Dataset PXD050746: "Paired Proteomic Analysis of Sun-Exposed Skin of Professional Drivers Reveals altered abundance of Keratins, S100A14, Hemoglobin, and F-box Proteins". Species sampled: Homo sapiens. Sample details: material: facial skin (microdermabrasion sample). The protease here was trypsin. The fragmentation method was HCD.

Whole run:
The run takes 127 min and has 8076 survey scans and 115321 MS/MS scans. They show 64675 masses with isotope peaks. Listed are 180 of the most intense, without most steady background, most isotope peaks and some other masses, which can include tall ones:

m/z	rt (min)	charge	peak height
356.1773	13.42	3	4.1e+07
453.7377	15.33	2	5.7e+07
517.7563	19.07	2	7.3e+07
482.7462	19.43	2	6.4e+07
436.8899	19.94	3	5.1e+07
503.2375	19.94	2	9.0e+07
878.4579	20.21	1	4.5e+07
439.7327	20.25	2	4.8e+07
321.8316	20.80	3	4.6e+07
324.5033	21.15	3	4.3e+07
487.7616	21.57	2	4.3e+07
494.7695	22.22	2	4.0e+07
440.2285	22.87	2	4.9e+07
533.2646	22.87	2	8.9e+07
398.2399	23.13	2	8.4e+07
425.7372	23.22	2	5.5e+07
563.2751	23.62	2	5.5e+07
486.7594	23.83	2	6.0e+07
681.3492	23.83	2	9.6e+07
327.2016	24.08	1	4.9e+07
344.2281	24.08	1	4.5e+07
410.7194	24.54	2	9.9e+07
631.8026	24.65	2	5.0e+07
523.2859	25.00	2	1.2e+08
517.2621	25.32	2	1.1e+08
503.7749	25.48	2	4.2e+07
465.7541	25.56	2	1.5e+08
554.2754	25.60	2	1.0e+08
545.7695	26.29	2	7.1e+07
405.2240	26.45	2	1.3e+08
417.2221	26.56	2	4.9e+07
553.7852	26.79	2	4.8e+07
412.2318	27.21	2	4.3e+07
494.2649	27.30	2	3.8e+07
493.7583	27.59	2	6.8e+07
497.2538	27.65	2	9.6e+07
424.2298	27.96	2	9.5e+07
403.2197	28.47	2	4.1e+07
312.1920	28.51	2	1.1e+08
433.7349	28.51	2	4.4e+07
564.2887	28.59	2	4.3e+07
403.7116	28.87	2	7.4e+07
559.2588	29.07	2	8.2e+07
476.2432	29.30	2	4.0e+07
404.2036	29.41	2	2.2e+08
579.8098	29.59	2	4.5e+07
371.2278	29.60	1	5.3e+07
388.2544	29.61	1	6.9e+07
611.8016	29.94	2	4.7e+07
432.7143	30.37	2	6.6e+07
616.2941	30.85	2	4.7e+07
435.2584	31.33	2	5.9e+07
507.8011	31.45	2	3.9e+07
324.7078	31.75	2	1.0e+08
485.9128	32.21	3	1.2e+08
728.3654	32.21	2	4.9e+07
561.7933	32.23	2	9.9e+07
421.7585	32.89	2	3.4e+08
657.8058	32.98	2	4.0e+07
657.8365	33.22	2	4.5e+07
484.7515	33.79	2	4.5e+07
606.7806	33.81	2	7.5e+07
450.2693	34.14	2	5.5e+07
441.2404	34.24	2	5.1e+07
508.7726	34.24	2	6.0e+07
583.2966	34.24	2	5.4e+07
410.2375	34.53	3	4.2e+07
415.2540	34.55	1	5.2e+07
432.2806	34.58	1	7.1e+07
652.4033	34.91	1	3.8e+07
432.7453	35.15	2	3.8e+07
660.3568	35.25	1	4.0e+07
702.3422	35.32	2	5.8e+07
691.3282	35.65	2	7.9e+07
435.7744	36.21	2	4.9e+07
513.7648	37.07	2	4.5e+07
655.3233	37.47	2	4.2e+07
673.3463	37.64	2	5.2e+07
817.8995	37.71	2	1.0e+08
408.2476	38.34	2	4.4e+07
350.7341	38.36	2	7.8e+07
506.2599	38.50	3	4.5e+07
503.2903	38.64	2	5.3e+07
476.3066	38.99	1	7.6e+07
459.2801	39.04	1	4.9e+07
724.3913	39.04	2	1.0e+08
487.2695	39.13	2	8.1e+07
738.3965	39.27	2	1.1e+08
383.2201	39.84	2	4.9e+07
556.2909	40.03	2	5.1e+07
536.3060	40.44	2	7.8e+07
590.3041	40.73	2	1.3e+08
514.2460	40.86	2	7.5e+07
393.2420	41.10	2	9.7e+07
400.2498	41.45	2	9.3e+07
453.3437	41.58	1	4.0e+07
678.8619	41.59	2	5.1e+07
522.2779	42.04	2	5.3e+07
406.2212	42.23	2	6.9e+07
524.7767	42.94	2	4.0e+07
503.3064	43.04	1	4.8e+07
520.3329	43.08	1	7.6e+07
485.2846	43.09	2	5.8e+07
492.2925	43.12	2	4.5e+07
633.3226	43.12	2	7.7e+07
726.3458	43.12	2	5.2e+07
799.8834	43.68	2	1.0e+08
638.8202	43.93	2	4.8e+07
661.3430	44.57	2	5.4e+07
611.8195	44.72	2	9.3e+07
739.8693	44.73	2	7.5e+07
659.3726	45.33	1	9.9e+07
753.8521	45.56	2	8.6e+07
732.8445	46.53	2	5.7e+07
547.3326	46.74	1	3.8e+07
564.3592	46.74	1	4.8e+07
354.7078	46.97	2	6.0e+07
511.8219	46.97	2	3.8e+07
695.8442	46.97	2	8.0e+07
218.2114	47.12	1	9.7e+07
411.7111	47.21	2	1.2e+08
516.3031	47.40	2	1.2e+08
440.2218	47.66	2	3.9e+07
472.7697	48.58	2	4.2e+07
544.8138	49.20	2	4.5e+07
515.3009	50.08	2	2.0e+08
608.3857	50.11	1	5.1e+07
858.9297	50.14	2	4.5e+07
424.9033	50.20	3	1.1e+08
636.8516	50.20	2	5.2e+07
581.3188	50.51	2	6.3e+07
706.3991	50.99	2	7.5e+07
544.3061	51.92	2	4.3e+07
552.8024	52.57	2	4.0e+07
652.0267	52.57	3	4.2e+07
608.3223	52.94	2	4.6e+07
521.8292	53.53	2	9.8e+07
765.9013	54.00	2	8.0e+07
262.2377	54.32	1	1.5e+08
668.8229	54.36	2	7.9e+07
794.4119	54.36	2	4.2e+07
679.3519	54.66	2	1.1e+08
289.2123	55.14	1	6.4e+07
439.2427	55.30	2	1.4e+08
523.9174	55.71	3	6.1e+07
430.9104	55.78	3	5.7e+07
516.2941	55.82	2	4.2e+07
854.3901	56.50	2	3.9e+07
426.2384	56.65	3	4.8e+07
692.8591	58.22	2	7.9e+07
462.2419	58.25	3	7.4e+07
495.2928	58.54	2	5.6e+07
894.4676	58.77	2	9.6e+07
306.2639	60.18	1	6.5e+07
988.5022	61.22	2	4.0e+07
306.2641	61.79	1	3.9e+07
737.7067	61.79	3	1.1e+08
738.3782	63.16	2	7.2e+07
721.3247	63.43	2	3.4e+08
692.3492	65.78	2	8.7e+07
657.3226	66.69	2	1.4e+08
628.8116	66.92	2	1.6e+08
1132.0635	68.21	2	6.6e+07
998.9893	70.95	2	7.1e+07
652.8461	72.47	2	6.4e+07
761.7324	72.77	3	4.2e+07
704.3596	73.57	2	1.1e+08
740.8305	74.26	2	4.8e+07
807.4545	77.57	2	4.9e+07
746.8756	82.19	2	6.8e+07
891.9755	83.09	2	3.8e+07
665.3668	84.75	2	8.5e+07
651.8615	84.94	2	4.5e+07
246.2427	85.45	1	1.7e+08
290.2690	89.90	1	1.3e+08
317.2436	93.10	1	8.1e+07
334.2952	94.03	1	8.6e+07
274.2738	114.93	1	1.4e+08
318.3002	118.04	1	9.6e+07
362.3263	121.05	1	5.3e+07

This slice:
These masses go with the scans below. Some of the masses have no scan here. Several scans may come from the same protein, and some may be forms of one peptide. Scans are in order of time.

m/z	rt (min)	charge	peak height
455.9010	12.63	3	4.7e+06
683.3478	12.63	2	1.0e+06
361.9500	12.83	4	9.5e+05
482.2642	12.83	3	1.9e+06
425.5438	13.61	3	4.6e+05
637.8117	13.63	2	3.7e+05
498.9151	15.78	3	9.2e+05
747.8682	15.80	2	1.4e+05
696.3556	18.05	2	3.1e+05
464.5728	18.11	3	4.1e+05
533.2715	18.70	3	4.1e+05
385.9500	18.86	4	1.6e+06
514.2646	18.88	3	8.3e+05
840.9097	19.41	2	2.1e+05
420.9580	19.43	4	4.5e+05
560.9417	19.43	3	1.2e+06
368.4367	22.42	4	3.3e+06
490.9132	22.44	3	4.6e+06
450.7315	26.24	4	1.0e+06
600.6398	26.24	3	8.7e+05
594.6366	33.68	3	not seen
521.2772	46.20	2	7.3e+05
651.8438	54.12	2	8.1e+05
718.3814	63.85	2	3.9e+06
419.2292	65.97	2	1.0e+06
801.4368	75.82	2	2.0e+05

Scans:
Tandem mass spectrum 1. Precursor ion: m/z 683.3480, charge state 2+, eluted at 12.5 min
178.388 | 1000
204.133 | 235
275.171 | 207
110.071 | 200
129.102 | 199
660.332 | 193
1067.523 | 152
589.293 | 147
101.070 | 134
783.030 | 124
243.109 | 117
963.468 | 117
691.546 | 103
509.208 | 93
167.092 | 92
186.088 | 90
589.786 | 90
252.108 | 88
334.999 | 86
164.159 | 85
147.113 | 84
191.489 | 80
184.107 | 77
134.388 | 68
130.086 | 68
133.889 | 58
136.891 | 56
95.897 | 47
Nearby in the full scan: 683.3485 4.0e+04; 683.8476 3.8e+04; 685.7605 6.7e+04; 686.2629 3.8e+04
Peak assignments: y(1) +K = 147.113 | y(2) +G = 204.133 | y(3) +A = 275.171 | y(6) +ADQ = 589.293 | y(7) +A = 660.332 | y(11) = 1067.523 | b(10) = 963.468 | y(1)-H2O = 129.102 | y(1)-NH3 = 130.086 | y(12)-NH3(2+) = 589.786 | internal GQG = 243.109 | imm Q = 101.070 | imm H = 110.071
Best hit: LGQGVNHAADQAGK
Estimated probability: 0.99
From: Suprabasin (SBSN, Q6UWP8)

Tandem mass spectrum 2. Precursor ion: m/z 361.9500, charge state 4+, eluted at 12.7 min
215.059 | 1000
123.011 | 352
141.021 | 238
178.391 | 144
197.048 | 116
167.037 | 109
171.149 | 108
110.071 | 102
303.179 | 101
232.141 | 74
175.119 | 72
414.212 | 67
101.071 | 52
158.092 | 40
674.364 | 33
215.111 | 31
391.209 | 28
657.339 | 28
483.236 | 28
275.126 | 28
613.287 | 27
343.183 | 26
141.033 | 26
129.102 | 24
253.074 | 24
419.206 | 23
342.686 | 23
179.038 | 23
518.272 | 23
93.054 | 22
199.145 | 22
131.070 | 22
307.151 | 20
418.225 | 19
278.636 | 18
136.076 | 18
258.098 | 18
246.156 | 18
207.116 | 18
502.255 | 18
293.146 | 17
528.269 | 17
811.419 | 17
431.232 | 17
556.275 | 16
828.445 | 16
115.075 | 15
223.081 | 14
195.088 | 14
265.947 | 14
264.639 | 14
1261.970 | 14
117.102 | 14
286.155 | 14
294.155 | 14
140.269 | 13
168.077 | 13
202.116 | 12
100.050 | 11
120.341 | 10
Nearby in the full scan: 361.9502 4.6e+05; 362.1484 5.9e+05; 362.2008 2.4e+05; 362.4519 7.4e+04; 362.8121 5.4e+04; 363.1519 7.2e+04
Peak assignments: y(1) +R = 175.119 | y(2) +G = 232.141 | y(3) +A = 303.179 | y(4) +Q = 431.232 | y(5) +S = 518.272 | y(7) +GV = 674.364 | y(8) +H = 811.419 | b(2) +VV = 199.145 | b(8) = 828.445 | y(1)-NH3 = 158.092 | y(2)-NH3 = 215.111 | y(3)-NH3 = 286.155 | y(4)-NH3 = 414.212 | y(7)-NH3 = 657.339 | a(2) = 171.149 | internal HGV = 294.155 | imm Q = 101.071 | imm H = 110.071
Best hit: VVQGLHHGVSQAGR
Estimated probability: 0.99
From: Suprabasin (SBSN, Q6UWP8)

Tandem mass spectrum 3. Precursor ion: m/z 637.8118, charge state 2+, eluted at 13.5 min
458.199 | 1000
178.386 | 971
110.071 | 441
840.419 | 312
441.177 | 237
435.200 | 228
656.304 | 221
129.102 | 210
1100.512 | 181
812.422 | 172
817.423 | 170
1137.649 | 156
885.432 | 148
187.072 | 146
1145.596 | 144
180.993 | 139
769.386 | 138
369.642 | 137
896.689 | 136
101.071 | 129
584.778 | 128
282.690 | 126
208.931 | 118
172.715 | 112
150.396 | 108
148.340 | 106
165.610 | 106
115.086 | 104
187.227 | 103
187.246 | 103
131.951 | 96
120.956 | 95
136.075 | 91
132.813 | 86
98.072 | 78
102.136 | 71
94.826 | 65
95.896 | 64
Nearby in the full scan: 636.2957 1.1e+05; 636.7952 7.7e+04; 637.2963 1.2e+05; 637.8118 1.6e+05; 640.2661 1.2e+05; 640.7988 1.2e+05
Peak assignments: y(3) +C(cam)QK = 435.200 | y(7) = 817.423 | b(4) = 458.199 | b(6) +PT = 656.304 | b(7) +I = 769.386 | b(8) +A = 840.419 | y(1)-H2O = 129.102 | y(10)-H2O = 1100.512 | b(4)-NH3 = 441.177 | a(8) = 812.422 | imm Q = 101.071
Best hit: RGEDPTIAC(cam)QK
Estimated probability: 0.90
From: N(4)-(beta-N-acetylglucosaminyl)-L-asparaginase (AGA, P20933)

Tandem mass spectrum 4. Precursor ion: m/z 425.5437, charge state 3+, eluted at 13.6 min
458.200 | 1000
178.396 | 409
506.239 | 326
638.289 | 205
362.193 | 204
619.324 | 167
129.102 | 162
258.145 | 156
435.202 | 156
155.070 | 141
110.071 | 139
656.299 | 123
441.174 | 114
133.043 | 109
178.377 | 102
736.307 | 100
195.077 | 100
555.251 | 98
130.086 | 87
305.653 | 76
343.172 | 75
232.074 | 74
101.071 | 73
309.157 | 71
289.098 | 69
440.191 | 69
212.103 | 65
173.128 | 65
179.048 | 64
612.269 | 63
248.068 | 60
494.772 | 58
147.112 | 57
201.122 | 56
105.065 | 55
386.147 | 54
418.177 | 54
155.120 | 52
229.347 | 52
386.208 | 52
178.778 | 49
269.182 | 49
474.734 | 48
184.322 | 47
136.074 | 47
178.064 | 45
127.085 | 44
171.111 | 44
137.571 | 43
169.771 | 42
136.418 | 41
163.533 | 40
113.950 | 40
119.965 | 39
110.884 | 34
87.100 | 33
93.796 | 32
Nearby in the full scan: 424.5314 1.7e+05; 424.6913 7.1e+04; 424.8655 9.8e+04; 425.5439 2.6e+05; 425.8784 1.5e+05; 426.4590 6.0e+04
The same neutral mass as scan 3, in a different charge state and at about the same time. The peaks in common include that scan's b(4), b(6) and y(3).
Peak assignments: y(1) +K = 147.112 | y(3) +C(cam)Q = 435.202 | y(4) +A = 506.239 | y(5) +I = 619.324 | b(3) +RGE = 343.172 | b(4) +D = 458.200 | b(5) +P = 555.251 | b(6) +T = 656.299 | y(1)-H2O = 129.102 | y(1)-NH3 = 130.086 | y(2)-NH3 = 258.145 | y(3)-NH3 = 418.177 | b(4)-H2O = 440.191 | b(4)-NH3 = 441.174 | b(6)-H2O = 638.289 | internal AC(cam) = 232.074 | internal C(cam)Q = 289.098 | imm Q = 101.071 | imm C(cam) = 133.043
Best hit: RGEDPTIAC(cam)QK
Estimated probability: 0.99
From: N(4)-(beta-N-acetylglucosaminyl)-L-asparaginase (AGA, P20933)

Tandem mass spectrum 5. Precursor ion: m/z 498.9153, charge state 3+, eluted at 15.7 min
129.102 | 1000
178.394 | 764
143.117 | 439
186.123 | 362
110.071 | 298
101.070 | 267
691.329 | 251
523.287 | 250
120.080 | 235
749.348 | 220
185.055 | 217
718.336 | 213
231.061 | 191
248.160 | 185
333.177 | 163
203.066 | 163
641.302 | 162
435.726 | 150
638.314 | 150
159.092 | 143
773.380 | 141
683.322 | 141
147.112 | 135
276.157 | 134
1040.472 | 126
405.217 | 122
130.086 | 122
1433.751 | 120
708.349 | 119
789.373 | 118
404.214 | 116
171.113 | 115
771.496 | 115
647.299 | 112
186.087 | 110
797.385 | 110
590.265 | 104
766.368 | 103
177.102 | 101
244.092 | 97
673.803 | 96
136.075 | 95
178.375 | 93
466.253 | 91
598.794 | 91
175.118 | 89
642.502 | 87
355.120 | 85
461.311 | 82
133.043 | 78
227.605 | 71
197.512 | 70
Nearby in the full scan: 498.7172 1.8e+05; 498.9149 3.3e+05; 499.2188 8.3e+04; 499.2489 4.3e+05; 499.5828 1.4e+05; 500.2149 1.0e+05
Relative to scan 1, the neutral mass is about 129.04 Da heavier. Shifted by that mass: scan 1's y(1) to 276.157 (y(2) here), y(2) to 333.177 (y(3) here), y(3) to 404.214 (y(4) here), y(6) to 718.336 (y(7) here), y(7) to 789.373 (y(8) here).
Peak assignments: y(2) +KE = 276.157 | y(3) +G = 333.177 | y(4) +A = 404.214 | y(6) +DQ = 647.299 | y(7) +A = 718.336 | y(8) +A = 789.373 | y(10) +NH = 1040.472 | y(14)(2+) = 691.329 | b(2) +LG = 171.113 | a(2) = 143.117 | imm Q = 101.070 | imm H = 110.071
Best hit: LGQGVNHAADQAGKE
Estimated probability: 0.99
From: Suprabasin (SBSN, Q6UWP8)

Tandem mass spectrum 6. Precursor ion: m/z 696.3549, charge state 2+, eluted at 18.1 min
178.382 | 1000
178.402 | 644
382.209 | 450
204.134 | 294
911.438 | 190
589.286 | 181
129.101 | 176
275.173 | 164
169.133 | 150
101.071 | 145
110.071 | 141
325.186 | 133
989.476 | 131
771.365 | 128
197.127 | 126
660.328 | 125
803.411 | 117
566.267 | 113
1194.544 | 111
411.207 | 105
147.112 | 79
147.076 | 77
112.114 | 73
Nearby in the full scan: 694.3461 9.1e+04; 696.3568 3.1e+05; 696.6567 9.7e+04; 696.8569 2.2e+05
Relative to scan 1, this peptide measures about 26.01 Da heavier. Shared peaks include that scan's y(1), y(2), y(3), y(6) and y(7). Moved by the same mass: that scan's b(10) to 989.476.
Peak assignments: y(1) +K = 147.112 | y(2) +G = 204.134 | y(3) +A = 275.173 | y(6) +ADQ = 589.286 | y(7) +A = 660.328 | y(9) +NH = 911.438 | b(2) +(+26)-LG = 197.127 | b(3) +Q = 325.186 | b(4) +G = 382.209 | b(8) = 803.411 | b(10) +AD = 989.476 | y(1)-H2O = 129.101 | a(1) = 112.114 | a(2) = 169.133 | imm Q = 101.071 | imm H = 110.071
Best hit: (+26)-LGQGVNHAADQAGK
Estimated probability: 0.90
From: Suprabasin (SBSN, Q6UWP8)

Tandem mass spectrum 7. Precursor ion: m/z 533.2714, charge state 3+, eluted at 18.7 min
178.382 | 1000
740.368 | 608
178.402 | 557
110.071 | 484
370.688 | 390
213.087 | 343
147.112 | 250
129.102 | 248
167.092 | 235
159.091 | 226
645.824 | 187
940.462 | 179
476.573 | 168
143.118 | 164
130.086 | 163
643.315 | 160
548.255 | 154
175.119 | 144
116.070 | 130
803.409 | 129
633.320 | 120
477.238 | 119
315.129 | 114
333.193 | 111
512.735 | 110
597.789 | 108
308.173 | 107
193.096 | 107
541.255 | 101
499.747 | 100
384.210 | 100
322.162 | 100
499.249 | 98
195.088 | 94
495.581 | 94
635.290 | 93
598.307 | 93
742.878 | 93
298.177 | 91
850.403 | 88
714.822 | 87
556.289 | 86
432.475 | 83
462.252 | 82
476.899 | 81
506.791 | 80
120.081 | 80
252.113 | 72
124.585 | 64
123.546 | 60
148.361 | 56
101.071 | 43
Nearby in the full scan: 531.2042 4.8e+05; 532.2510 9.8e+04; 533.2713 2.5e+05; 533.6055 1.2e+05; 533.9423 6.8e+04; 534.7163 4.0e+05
Peak assignments: y(1) +K = 147.112 | y(2) +W = 333.193 | y(7) = 803.409 | y(8) +H = 940.462 | y(11)(2+) +GVH(cam) = 645.824 | y(12)(3+) +H = 476.573 | y(13)(3+) +G = 495.581 | b(3) +LGH = 308.173 | b(11)(2+) = 597.789 | b(12)(2+) +A = 633.320 | y(1)-H2O = 129.102 | y(1)-NH3 = 130.086 | a(2) = 143.118 | internal NEA = 315.129 | imm H = 110.071 | imm W = 159.091
Best hit: LGHGVH(cam)HGVNEAWK
Estimated probability: 0.25
Other candidates: LGHGVHH(cam)GVNEAWK (confidence 0.10)
From: Suprabasin (SBSN, Q6UWP8), if the peptide is right

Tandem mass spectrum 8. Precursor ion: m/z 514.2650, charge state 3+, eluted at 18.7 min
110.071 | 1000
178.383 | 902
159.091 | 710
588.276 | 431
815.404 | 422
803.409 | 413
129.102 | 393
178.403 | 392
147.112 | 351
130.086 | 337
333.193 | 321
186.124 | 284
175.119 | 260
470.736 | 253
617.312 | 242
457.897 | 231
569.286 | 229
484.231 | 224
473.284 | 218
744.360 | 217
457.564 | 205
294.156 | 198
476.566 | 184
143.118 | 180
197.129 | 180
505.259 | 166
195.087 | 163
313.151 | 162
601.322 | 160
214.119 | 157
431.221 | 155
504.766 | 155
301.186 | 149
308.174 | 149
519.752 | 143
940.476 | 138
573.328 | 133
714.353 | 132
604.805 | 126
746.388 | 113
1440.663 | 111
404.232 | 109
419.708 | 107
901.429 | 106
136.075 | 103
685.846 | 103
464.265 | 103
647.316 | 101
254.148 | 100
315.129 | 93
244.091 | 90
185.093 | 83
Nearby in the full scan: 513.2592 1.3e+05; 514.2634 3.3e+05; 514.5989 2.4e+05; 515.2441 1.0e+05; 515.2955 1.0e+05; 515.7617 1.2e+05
Peak assignments: y(1) +K = 147.112 | y(2) +W = 333.193 | y(3) +A = 404.232 | y(5) +NE = 647.316 | y(6) +V = 746.388 | y(7) +G = 803.409 | y(8) +H = 940.476 | y(8)(2+) = 470.736 | y(11)(2+) +GVH = 617.312 | y(12)(2+) +H = 685.846 | y(12)(3+) = 457.564 | y(13)(2+) +G = 714.353 | b(3) +LGH = 308.174 | b(5) +GV = 464.265 | b(6) +H = 601.322 | b(10)(2+) = 504.766 | b(11)(2+) +E = 569.286 | b(12)(2+) +A = 604.805 | y(1)-H2O = 129.102 | y(1)-NH3 = 130.086 | a(2) = 143.118 | a(6) = 573.328 | internal VN-CO = 186.124 | internal GH = 195.087 | internal VN = 214.119 | internal HGV = 294.156 | internal HGVH = 431.221 | imm H = 110.071 | imm W = 159.091 | y(12)(3+) M+1 = 457.897
Best hit: LGHGVHHGVNEAWK
Estimated probability: 0.99
From: Suprabasin (SBSN, Q6UWP8)

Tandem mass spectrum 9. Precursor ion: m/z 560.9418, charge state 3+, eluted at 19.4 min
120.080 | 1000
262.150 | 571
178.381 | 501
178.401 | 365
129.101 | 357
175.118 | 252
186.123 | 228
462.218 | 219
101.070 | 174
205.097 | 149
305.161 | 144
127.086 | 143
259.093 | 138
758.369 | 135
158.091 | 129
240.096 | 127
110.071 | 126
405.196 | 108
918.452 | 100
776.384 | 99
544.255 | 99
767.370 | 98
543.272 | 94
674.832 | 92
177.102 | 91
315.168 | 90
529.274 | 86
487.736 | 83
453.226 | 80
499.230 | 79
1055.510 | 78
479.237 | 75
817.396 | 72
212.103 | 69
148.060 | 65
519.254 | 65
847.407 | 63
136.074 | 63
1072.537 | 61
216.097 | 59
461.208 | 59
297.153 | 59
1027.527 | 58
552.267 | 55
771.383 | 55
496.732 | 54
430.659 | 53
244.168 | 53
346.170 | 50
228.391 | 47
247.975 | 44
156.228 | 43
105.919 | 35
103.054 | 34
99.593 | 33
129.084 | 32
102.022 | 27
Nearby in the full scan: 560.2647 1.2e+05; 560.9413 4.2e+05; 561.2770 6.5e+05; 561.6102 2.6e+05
Peak assignments: y(1) +E = 148.060 | y(3) +KE = 405.196 | y(4) +G = 462.218 | y(7) +SQV = 776.384 | y(8) +A = 847.407 | y(9) +A = 918.452 | y(10) +H = 1055.510 | y(13)(2+) +GVH = 674.832 | b(2) +FG = 205.097 | b(9)(2+) = 453.226 | b(10)(2+) +S = 496.732 | b(15)(2+) = 767.370 | y(2)-H2O = 259.093 | y(5)-H2O = 543.272 | y(5)-NH3 = 544.255 | y(7)-H2O = 758.369 | y(10)-H2O(2+) = 519.254 | b(10)-H2O(2+) = 487.736 | a(2) = 177.102 | a(3) = 305.161 | internal GK = 186.123 | internal SQ = 216.097 | internal SQV-H2O = 297.153 | internal SQV = 315.168 | imm Q = 101.070 | imm H = 110.071 | imm F = 120.080
Best hit: FGQGVHHAASQVGKEE
Estimated probability: 0.99
From: Suprabasin (SBSN, Q6UWP8)

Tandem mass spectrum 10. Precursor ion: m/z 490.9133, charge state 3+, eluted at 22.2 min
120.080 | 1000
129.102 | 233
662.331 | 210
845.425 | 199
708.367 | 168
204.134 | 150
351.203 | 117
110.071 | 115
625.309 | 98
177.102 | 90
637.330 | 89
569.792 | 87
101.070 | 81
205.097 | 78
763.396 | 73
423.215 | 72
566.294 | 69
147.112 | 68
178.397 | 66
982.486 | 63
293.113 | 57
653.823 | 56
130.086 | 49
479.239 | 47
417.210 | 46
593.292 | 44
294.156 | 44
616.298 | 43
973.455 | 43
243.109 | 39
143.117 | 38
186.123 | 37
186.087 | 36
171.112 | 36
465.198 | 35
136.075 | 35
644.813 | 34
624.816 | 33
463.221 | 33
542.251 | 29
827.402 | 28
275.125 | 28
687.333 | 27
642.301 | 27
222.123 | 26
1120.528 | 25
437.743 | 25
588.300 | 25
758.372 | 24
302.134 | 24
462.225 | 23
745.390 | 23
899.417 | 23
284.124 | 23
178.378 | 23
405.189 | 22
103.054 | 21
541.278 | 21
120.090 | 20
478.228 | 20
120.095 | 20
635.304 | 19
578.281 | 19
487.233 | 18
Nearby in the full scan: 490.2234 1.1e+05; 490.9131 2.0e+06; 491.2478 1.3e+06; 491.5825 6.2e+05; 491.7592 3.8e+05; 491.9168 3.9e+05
Peak assignments: y(1) +K = 147.112 | y(2) +G = 204.134 | y(3) +F = 351.203 | y(5) +SQ = 566.294 | y(6) +A = 637.330 | y(7) +A = 708.367 | y(8) +H = 845.425 | y(8)(2+) = 423.215 | y(9) +H = 982.486 | y(10)(2+) +V = 541.278 | y(11)(2+) +G = 569.792 | y(13)(2+) +GQ = 662.331 | b(2) +FG = 205.097 | b(11) = 1120.528 | y(1)-H2O = 129.102 | y(1)-NH3 = 130.086 | y(2)-H2O = 186.123 | y(12)-H2O(2+) = 624.816 | y(12)-NH3(2+) = 625.309 | y(13)-NH3(2+) = 653.823 | a(2) = 177.102 | internal GQ = 186.087 | internal GQG = 243.109 | internal HH = 275.125 | internal GVH = 294.156 | imm Q = 101.070 | imm H = 110.071 | imm F = 120.080
Best hit: FGQGVHHAASQFGK
Estimated probability: 0.99
From: Suprabasin (SBSN, Q6UWP8)

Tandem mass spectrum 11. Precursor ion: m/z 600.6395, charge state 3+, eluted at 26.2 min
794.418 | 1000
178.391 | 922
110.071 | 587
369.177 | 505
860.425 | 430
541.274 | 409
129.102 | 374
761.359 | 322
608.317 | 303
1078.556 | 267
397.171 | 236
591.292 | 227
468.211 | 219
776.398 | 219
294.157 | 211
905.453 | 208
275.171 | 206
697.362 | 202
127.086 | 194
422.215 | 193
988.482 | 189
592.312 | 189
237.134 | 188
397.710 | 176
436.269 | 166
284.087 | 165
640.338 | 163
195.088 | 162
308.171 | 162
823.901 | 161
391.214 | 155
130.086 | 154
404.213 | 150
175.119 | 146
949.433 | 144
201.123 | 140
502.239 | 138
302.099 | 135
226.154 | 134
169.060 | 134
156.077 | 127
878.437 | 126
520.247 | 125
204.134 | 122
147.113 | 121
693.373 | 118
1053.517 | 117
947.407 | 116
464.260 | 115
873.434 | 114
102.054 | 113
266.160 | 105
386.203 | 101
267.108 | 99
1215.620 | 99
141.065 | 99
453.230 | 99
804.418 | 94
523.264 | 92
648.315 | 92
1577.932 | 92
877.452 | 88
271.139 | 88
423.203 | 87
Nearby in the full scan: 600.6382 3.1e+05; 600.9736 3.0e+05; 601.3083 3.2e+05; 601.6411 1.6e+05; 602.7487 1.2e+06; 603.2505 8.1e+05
Peak assignments: y(1) +K = 147.113 | y(2) +G = 204.134 | y(3) +A = 275.171 | y(4) +E = 404.213 | y(5) +H = 541.274 | y(5)(2+) = 271.139 | y(6) +V = 640.338 | y(7) +G = 697.362 | y(8) +P = 794.418 | y(8)(2+) = 397.710 | y(11) +GVQ = 1078.556 | y(12) +H = 1215.620 | y(12)(2+) = 608.317 | y(14)(2+) +AV = 693.373 | b(3) +EGD = 302.099 | b(9) = 878.437 | y(1)-H2O = 129.102 | y(1)-NH3 = 130.086 | y(4)-H2O = 386.203 | y(5)-H2O = 523.264 | y(8)-H2O = 776.398 | y(9)-NH3 = 905.453 | y(9)-NH3(2+) = 453.230 | b(2)-H2O = 169.060 | b(3)-H2O = 284.087 | b(4)-H2O = 397.171 | b(5)-H2O = 468.211 | b(8)-H2O = 761.359 | b(9)-H2O = 860.425 | b(10)-H2O = 988.482 | a(1) = 102.054 | internal HG = 195.088 | internal VH = 237.134 | internal HE = 267.108 | internal VHG = 294.157 | internal AVH = 308.171 | internal HGVQ = 422.215 | internal PGVHE = 520.247 | internal PGVHEA = 591.292 | imm H = 110.071
Best hit: EGDIAVHGVQPGVHEAGK
Estimated probability: 0.99
From: Suprabasin (SBSN, Q6UWP8)

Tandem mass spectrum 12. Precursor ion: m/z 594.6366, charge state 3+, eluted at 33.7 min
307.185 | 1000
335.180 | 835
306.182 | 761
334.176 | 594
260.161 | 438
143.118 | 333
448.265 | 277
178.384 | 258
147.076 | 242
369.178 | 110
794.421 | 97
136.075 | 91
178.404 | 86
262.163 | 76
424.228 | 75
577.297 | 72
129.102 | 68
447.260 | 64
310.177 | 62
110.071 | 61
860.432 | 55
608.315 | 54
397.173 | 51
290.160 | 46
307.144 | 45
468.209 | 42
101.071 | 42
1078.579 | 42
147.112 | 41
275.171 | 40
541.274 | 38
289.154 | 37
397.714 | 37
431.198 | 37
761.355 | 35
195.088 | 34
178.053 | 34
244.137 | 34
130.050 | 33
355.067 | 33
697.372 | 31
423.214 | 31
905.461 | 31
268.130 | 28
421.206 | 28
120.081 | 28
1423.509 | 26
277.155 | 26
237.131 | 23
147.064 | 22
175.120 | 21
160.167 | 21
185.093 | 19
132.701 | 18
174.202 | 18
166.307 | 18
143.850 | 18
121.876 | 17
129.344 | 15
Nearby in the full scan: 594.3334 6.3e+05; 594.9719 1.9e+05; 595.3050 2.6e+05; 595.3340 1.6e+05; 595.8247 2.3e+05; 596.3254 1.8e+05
Peak assignments: y(1) +K = 147.112 | y(3) +AG = 275.171 | y(5) +HE = 541.274 | y(7) +GV = 697.372 | y(8) +P = 794.421 | y(8)(2+) = 397.714 | y(11) +GVQ = 1078.579 | y(12)(2+) +H = 608.315 | b(4) = 397.173 | b(5) +A = 468.209 | b(8) +VHG = 761.355 | b(9) +V = 860.432 | y(1)-H2O = 129.102 | y(9)-NH3 = 905.461 | a(4) = 369.178 | imm Q = 101.071 | imm H = 110.071
Best hit: EGD(-h2o)IAVHGVQPGVHEAGK
Estimated probability: 0.30
From: Suprabasin (SBSN, Q6UWP8), if the peptide is right

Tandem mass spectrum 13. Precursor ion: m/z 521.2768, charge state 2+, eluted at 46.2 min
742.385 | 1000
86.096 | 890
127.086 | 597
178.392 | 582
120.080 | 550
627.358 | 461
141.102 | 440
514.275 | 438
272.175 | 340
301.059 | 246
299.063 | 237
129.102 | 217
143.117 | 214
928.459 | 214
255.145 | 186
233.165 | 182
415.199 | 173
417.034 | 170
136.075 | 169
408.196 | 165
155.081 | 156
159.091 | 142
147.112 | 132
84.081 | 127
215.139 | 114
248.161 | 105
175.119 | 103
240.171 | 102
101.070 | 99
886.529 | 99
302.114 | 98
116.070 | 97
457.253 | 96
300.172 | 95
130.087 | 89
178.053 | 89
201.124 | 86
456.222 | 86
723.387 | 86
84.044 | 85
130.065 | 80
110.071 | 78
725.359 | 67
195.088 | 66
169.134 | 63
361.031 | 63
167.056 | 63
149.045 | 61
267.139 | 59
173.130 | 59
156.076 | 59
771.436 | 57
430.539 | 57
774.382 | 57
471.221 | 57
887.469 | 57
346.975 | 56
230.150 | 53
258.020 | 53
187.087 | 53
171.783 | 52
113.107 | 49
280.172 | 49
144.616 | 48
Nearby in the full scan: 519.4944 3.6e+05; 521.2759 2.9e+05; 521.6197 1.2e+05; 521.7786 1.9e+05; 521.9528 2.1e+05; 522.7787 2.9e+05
Peak assignments: y(1) +R = 175.119 | y(2) +P = 272.175 | y(4) +GQ = 457.253 | y(5) +G = 514.275 | y(6) +I = 627.358 | y(7) +D = 742.385 | y(8) +W = 928.459 | b(2) +LW = 300.172 | b(3) +D = 415.199 | y(2)-NH3 = 255.145 | y(7)-NH3 = 725.359 | y(8)-NH3(2+) = 456.222 | imm Q-NH3 = 84.044 | imm L/I = 86.096 | imm Q = 101.070 | imm W = 159.091
Best hit: LWDIGGQPR
Estimated probability: 0.50
Other candidates: IWDIGGQPR (confidence 0.50)
From: ADP-ribosylation factor-like protein 8A (ARL8A, Q96BM9) (or a close relative)

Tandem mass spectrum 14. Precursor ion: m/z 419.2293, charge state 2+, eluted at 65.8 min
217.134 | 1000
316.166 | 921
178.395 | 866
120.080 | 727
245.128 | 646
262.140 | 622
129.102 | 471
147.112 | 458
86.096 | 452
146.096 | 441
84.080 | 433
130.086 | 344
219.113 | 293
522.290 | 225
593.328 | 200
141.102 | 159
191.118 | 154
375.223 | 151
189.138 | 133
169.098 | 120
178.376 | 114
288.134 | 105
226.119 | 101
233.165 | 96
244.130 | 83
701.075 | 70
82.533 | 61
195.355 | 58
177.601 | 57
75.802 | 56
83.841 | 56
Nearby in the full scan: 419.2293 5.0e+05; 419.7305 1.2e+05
Peak assignments: y(1) +K = 147.112 | y(2) +D = 262.140 | y(5) +IFA = 593.328 | b(2) +PF = 245.128 | y(1)-H2O = 129.102 | y(1)-NH3 = 130.086 | y(2)-H2O = 244.130 | a(2) = 217.134 | internal FA-CO = 191.118 | internal FA = 219.113 | imm K-NH3 = 84.080 | imm L/I = 86.096 | imm F = 120.080
Best hit: PFIFADK
Estimated probability: 0.40
Other candidates: MIALFN(deam)K (confidence 0.20)

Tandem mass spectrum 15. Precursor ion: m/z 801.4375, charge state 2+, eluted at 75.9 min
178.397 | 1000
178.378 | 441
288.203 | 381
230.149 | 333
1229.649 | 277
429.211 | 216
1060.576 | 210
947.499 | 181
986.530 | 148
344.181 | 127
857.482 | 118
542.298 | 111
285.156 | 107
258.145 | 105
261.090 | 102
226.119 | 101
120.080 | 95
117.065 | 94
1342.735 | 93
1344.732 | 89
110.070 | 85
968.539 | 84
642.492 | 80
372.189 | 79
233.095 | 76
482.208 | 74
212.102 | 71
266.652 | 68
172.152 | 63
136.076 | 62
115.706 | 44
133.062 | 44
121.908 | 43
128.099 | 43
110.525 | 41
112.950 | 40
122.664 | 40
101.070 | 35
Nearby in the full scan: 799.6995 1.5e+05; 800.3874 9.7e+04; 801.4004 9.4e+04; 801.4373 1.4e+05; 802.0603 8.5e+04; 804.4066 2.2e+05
Peak assignments: y(2) +LR = 288.203 | y(9) = 947.499 | y(10) +L = 1060.576 | y(13) +NGI = 1344.732 | b(2) +(cam)-SI = 258.145 | b(3) +N = 372.189 | b(4) +G = 429.211 | b(5) +I = 542.298 | a(1) = 117.065 | a(2) = 230.149 | internal PGG = 212.102 | internal ING = 285.156 | imm F = 120.080
Best hit: (cam)-SINGILFPGGSVDLR
Estimated probability: 0.35
From: Gamma-glutamyl hydrolase (GGH, Q92820), if the peptide is right

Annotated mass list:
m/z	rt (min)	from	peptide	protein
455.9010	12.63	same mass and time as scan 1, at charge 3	LGQGVNHAADQAGK	SBSN
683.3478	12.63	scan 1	LGQGVNHAADQAGK	SBSN
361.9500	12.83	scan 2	VVQGLHHGVSQAGR	SBSN
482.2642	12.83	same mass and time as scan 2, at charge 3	VVQGLHHGVSQAGR	SBSN
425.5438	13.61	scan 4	RGEDPTIAC(cam)QK	AGA
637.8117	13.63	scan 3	RGEDPTIAC(cam)QK	AGA
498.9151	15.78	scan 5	LGQGVNHAADQAGKE	SBSN
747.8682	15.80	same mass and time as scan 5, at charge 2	LGQGVNHAADQAGKE	SBSN
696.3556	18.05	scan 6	(+26)-LGQGVNHAADQAGK	SBSN
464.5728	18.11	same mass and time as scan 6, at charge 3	(+26)-LGQGVNHAADQAGK	SBSN
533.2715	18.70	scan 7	LGHGVH(cam)HGVNEAWK (only a guess)	SBSN, if the peptide is right
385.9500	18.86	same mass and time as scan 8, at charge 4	LGHGVHHGVNEAWK	SBSN
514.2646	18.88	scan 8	LGHGVHHGVNEAWK	SBSN
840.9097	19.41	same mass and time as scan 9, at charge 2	FGQGVHHAASQVGKEE	SBSN
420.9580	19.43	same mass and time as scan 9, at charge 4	FGQGVHHAASQVGKEE	SBSN
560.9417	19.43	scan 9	FGQGVHHAASQVGKEE	SBSN
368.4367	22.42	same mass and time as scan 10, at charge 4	FGQGVHHAASQFGK	SBSN
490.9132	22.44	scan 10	FGQGVHHAASQFGK	SBSN
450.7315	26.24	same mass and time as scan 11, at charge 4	EGDIAVHGVQPGVHEAGK	SBSN
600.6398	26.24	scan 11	EGDIAVHGVQPGVHEAGK	SBSN
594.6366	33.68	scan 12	EGD(-h2o)IAVHGVQPGVHEAGK (only a guess)	SBSN, if the peptide is right
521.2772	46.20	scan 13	LWDIGGQPR (I or L uncertain)	ARL8A (or a close relative)
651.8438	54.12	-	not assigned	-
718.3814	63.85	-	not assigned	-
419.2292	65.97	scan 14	PFIFADK (only a guess)	-
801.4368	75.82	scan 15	(cam)-SINGILFPGGSVDLR (only a guess)	GGH, if the peptide is right

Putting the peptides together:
- Scans 1, 2, 5, 6, 8, 9, 10 and 11: 7 peptides of Suprabasin (SBSN, Q6UWP8). These scans cover residues 350-363, 368-381, 386-401, 404-417, 436-453 and 494-508 of its 590 residues. Scans 7 and 12 may belong here too.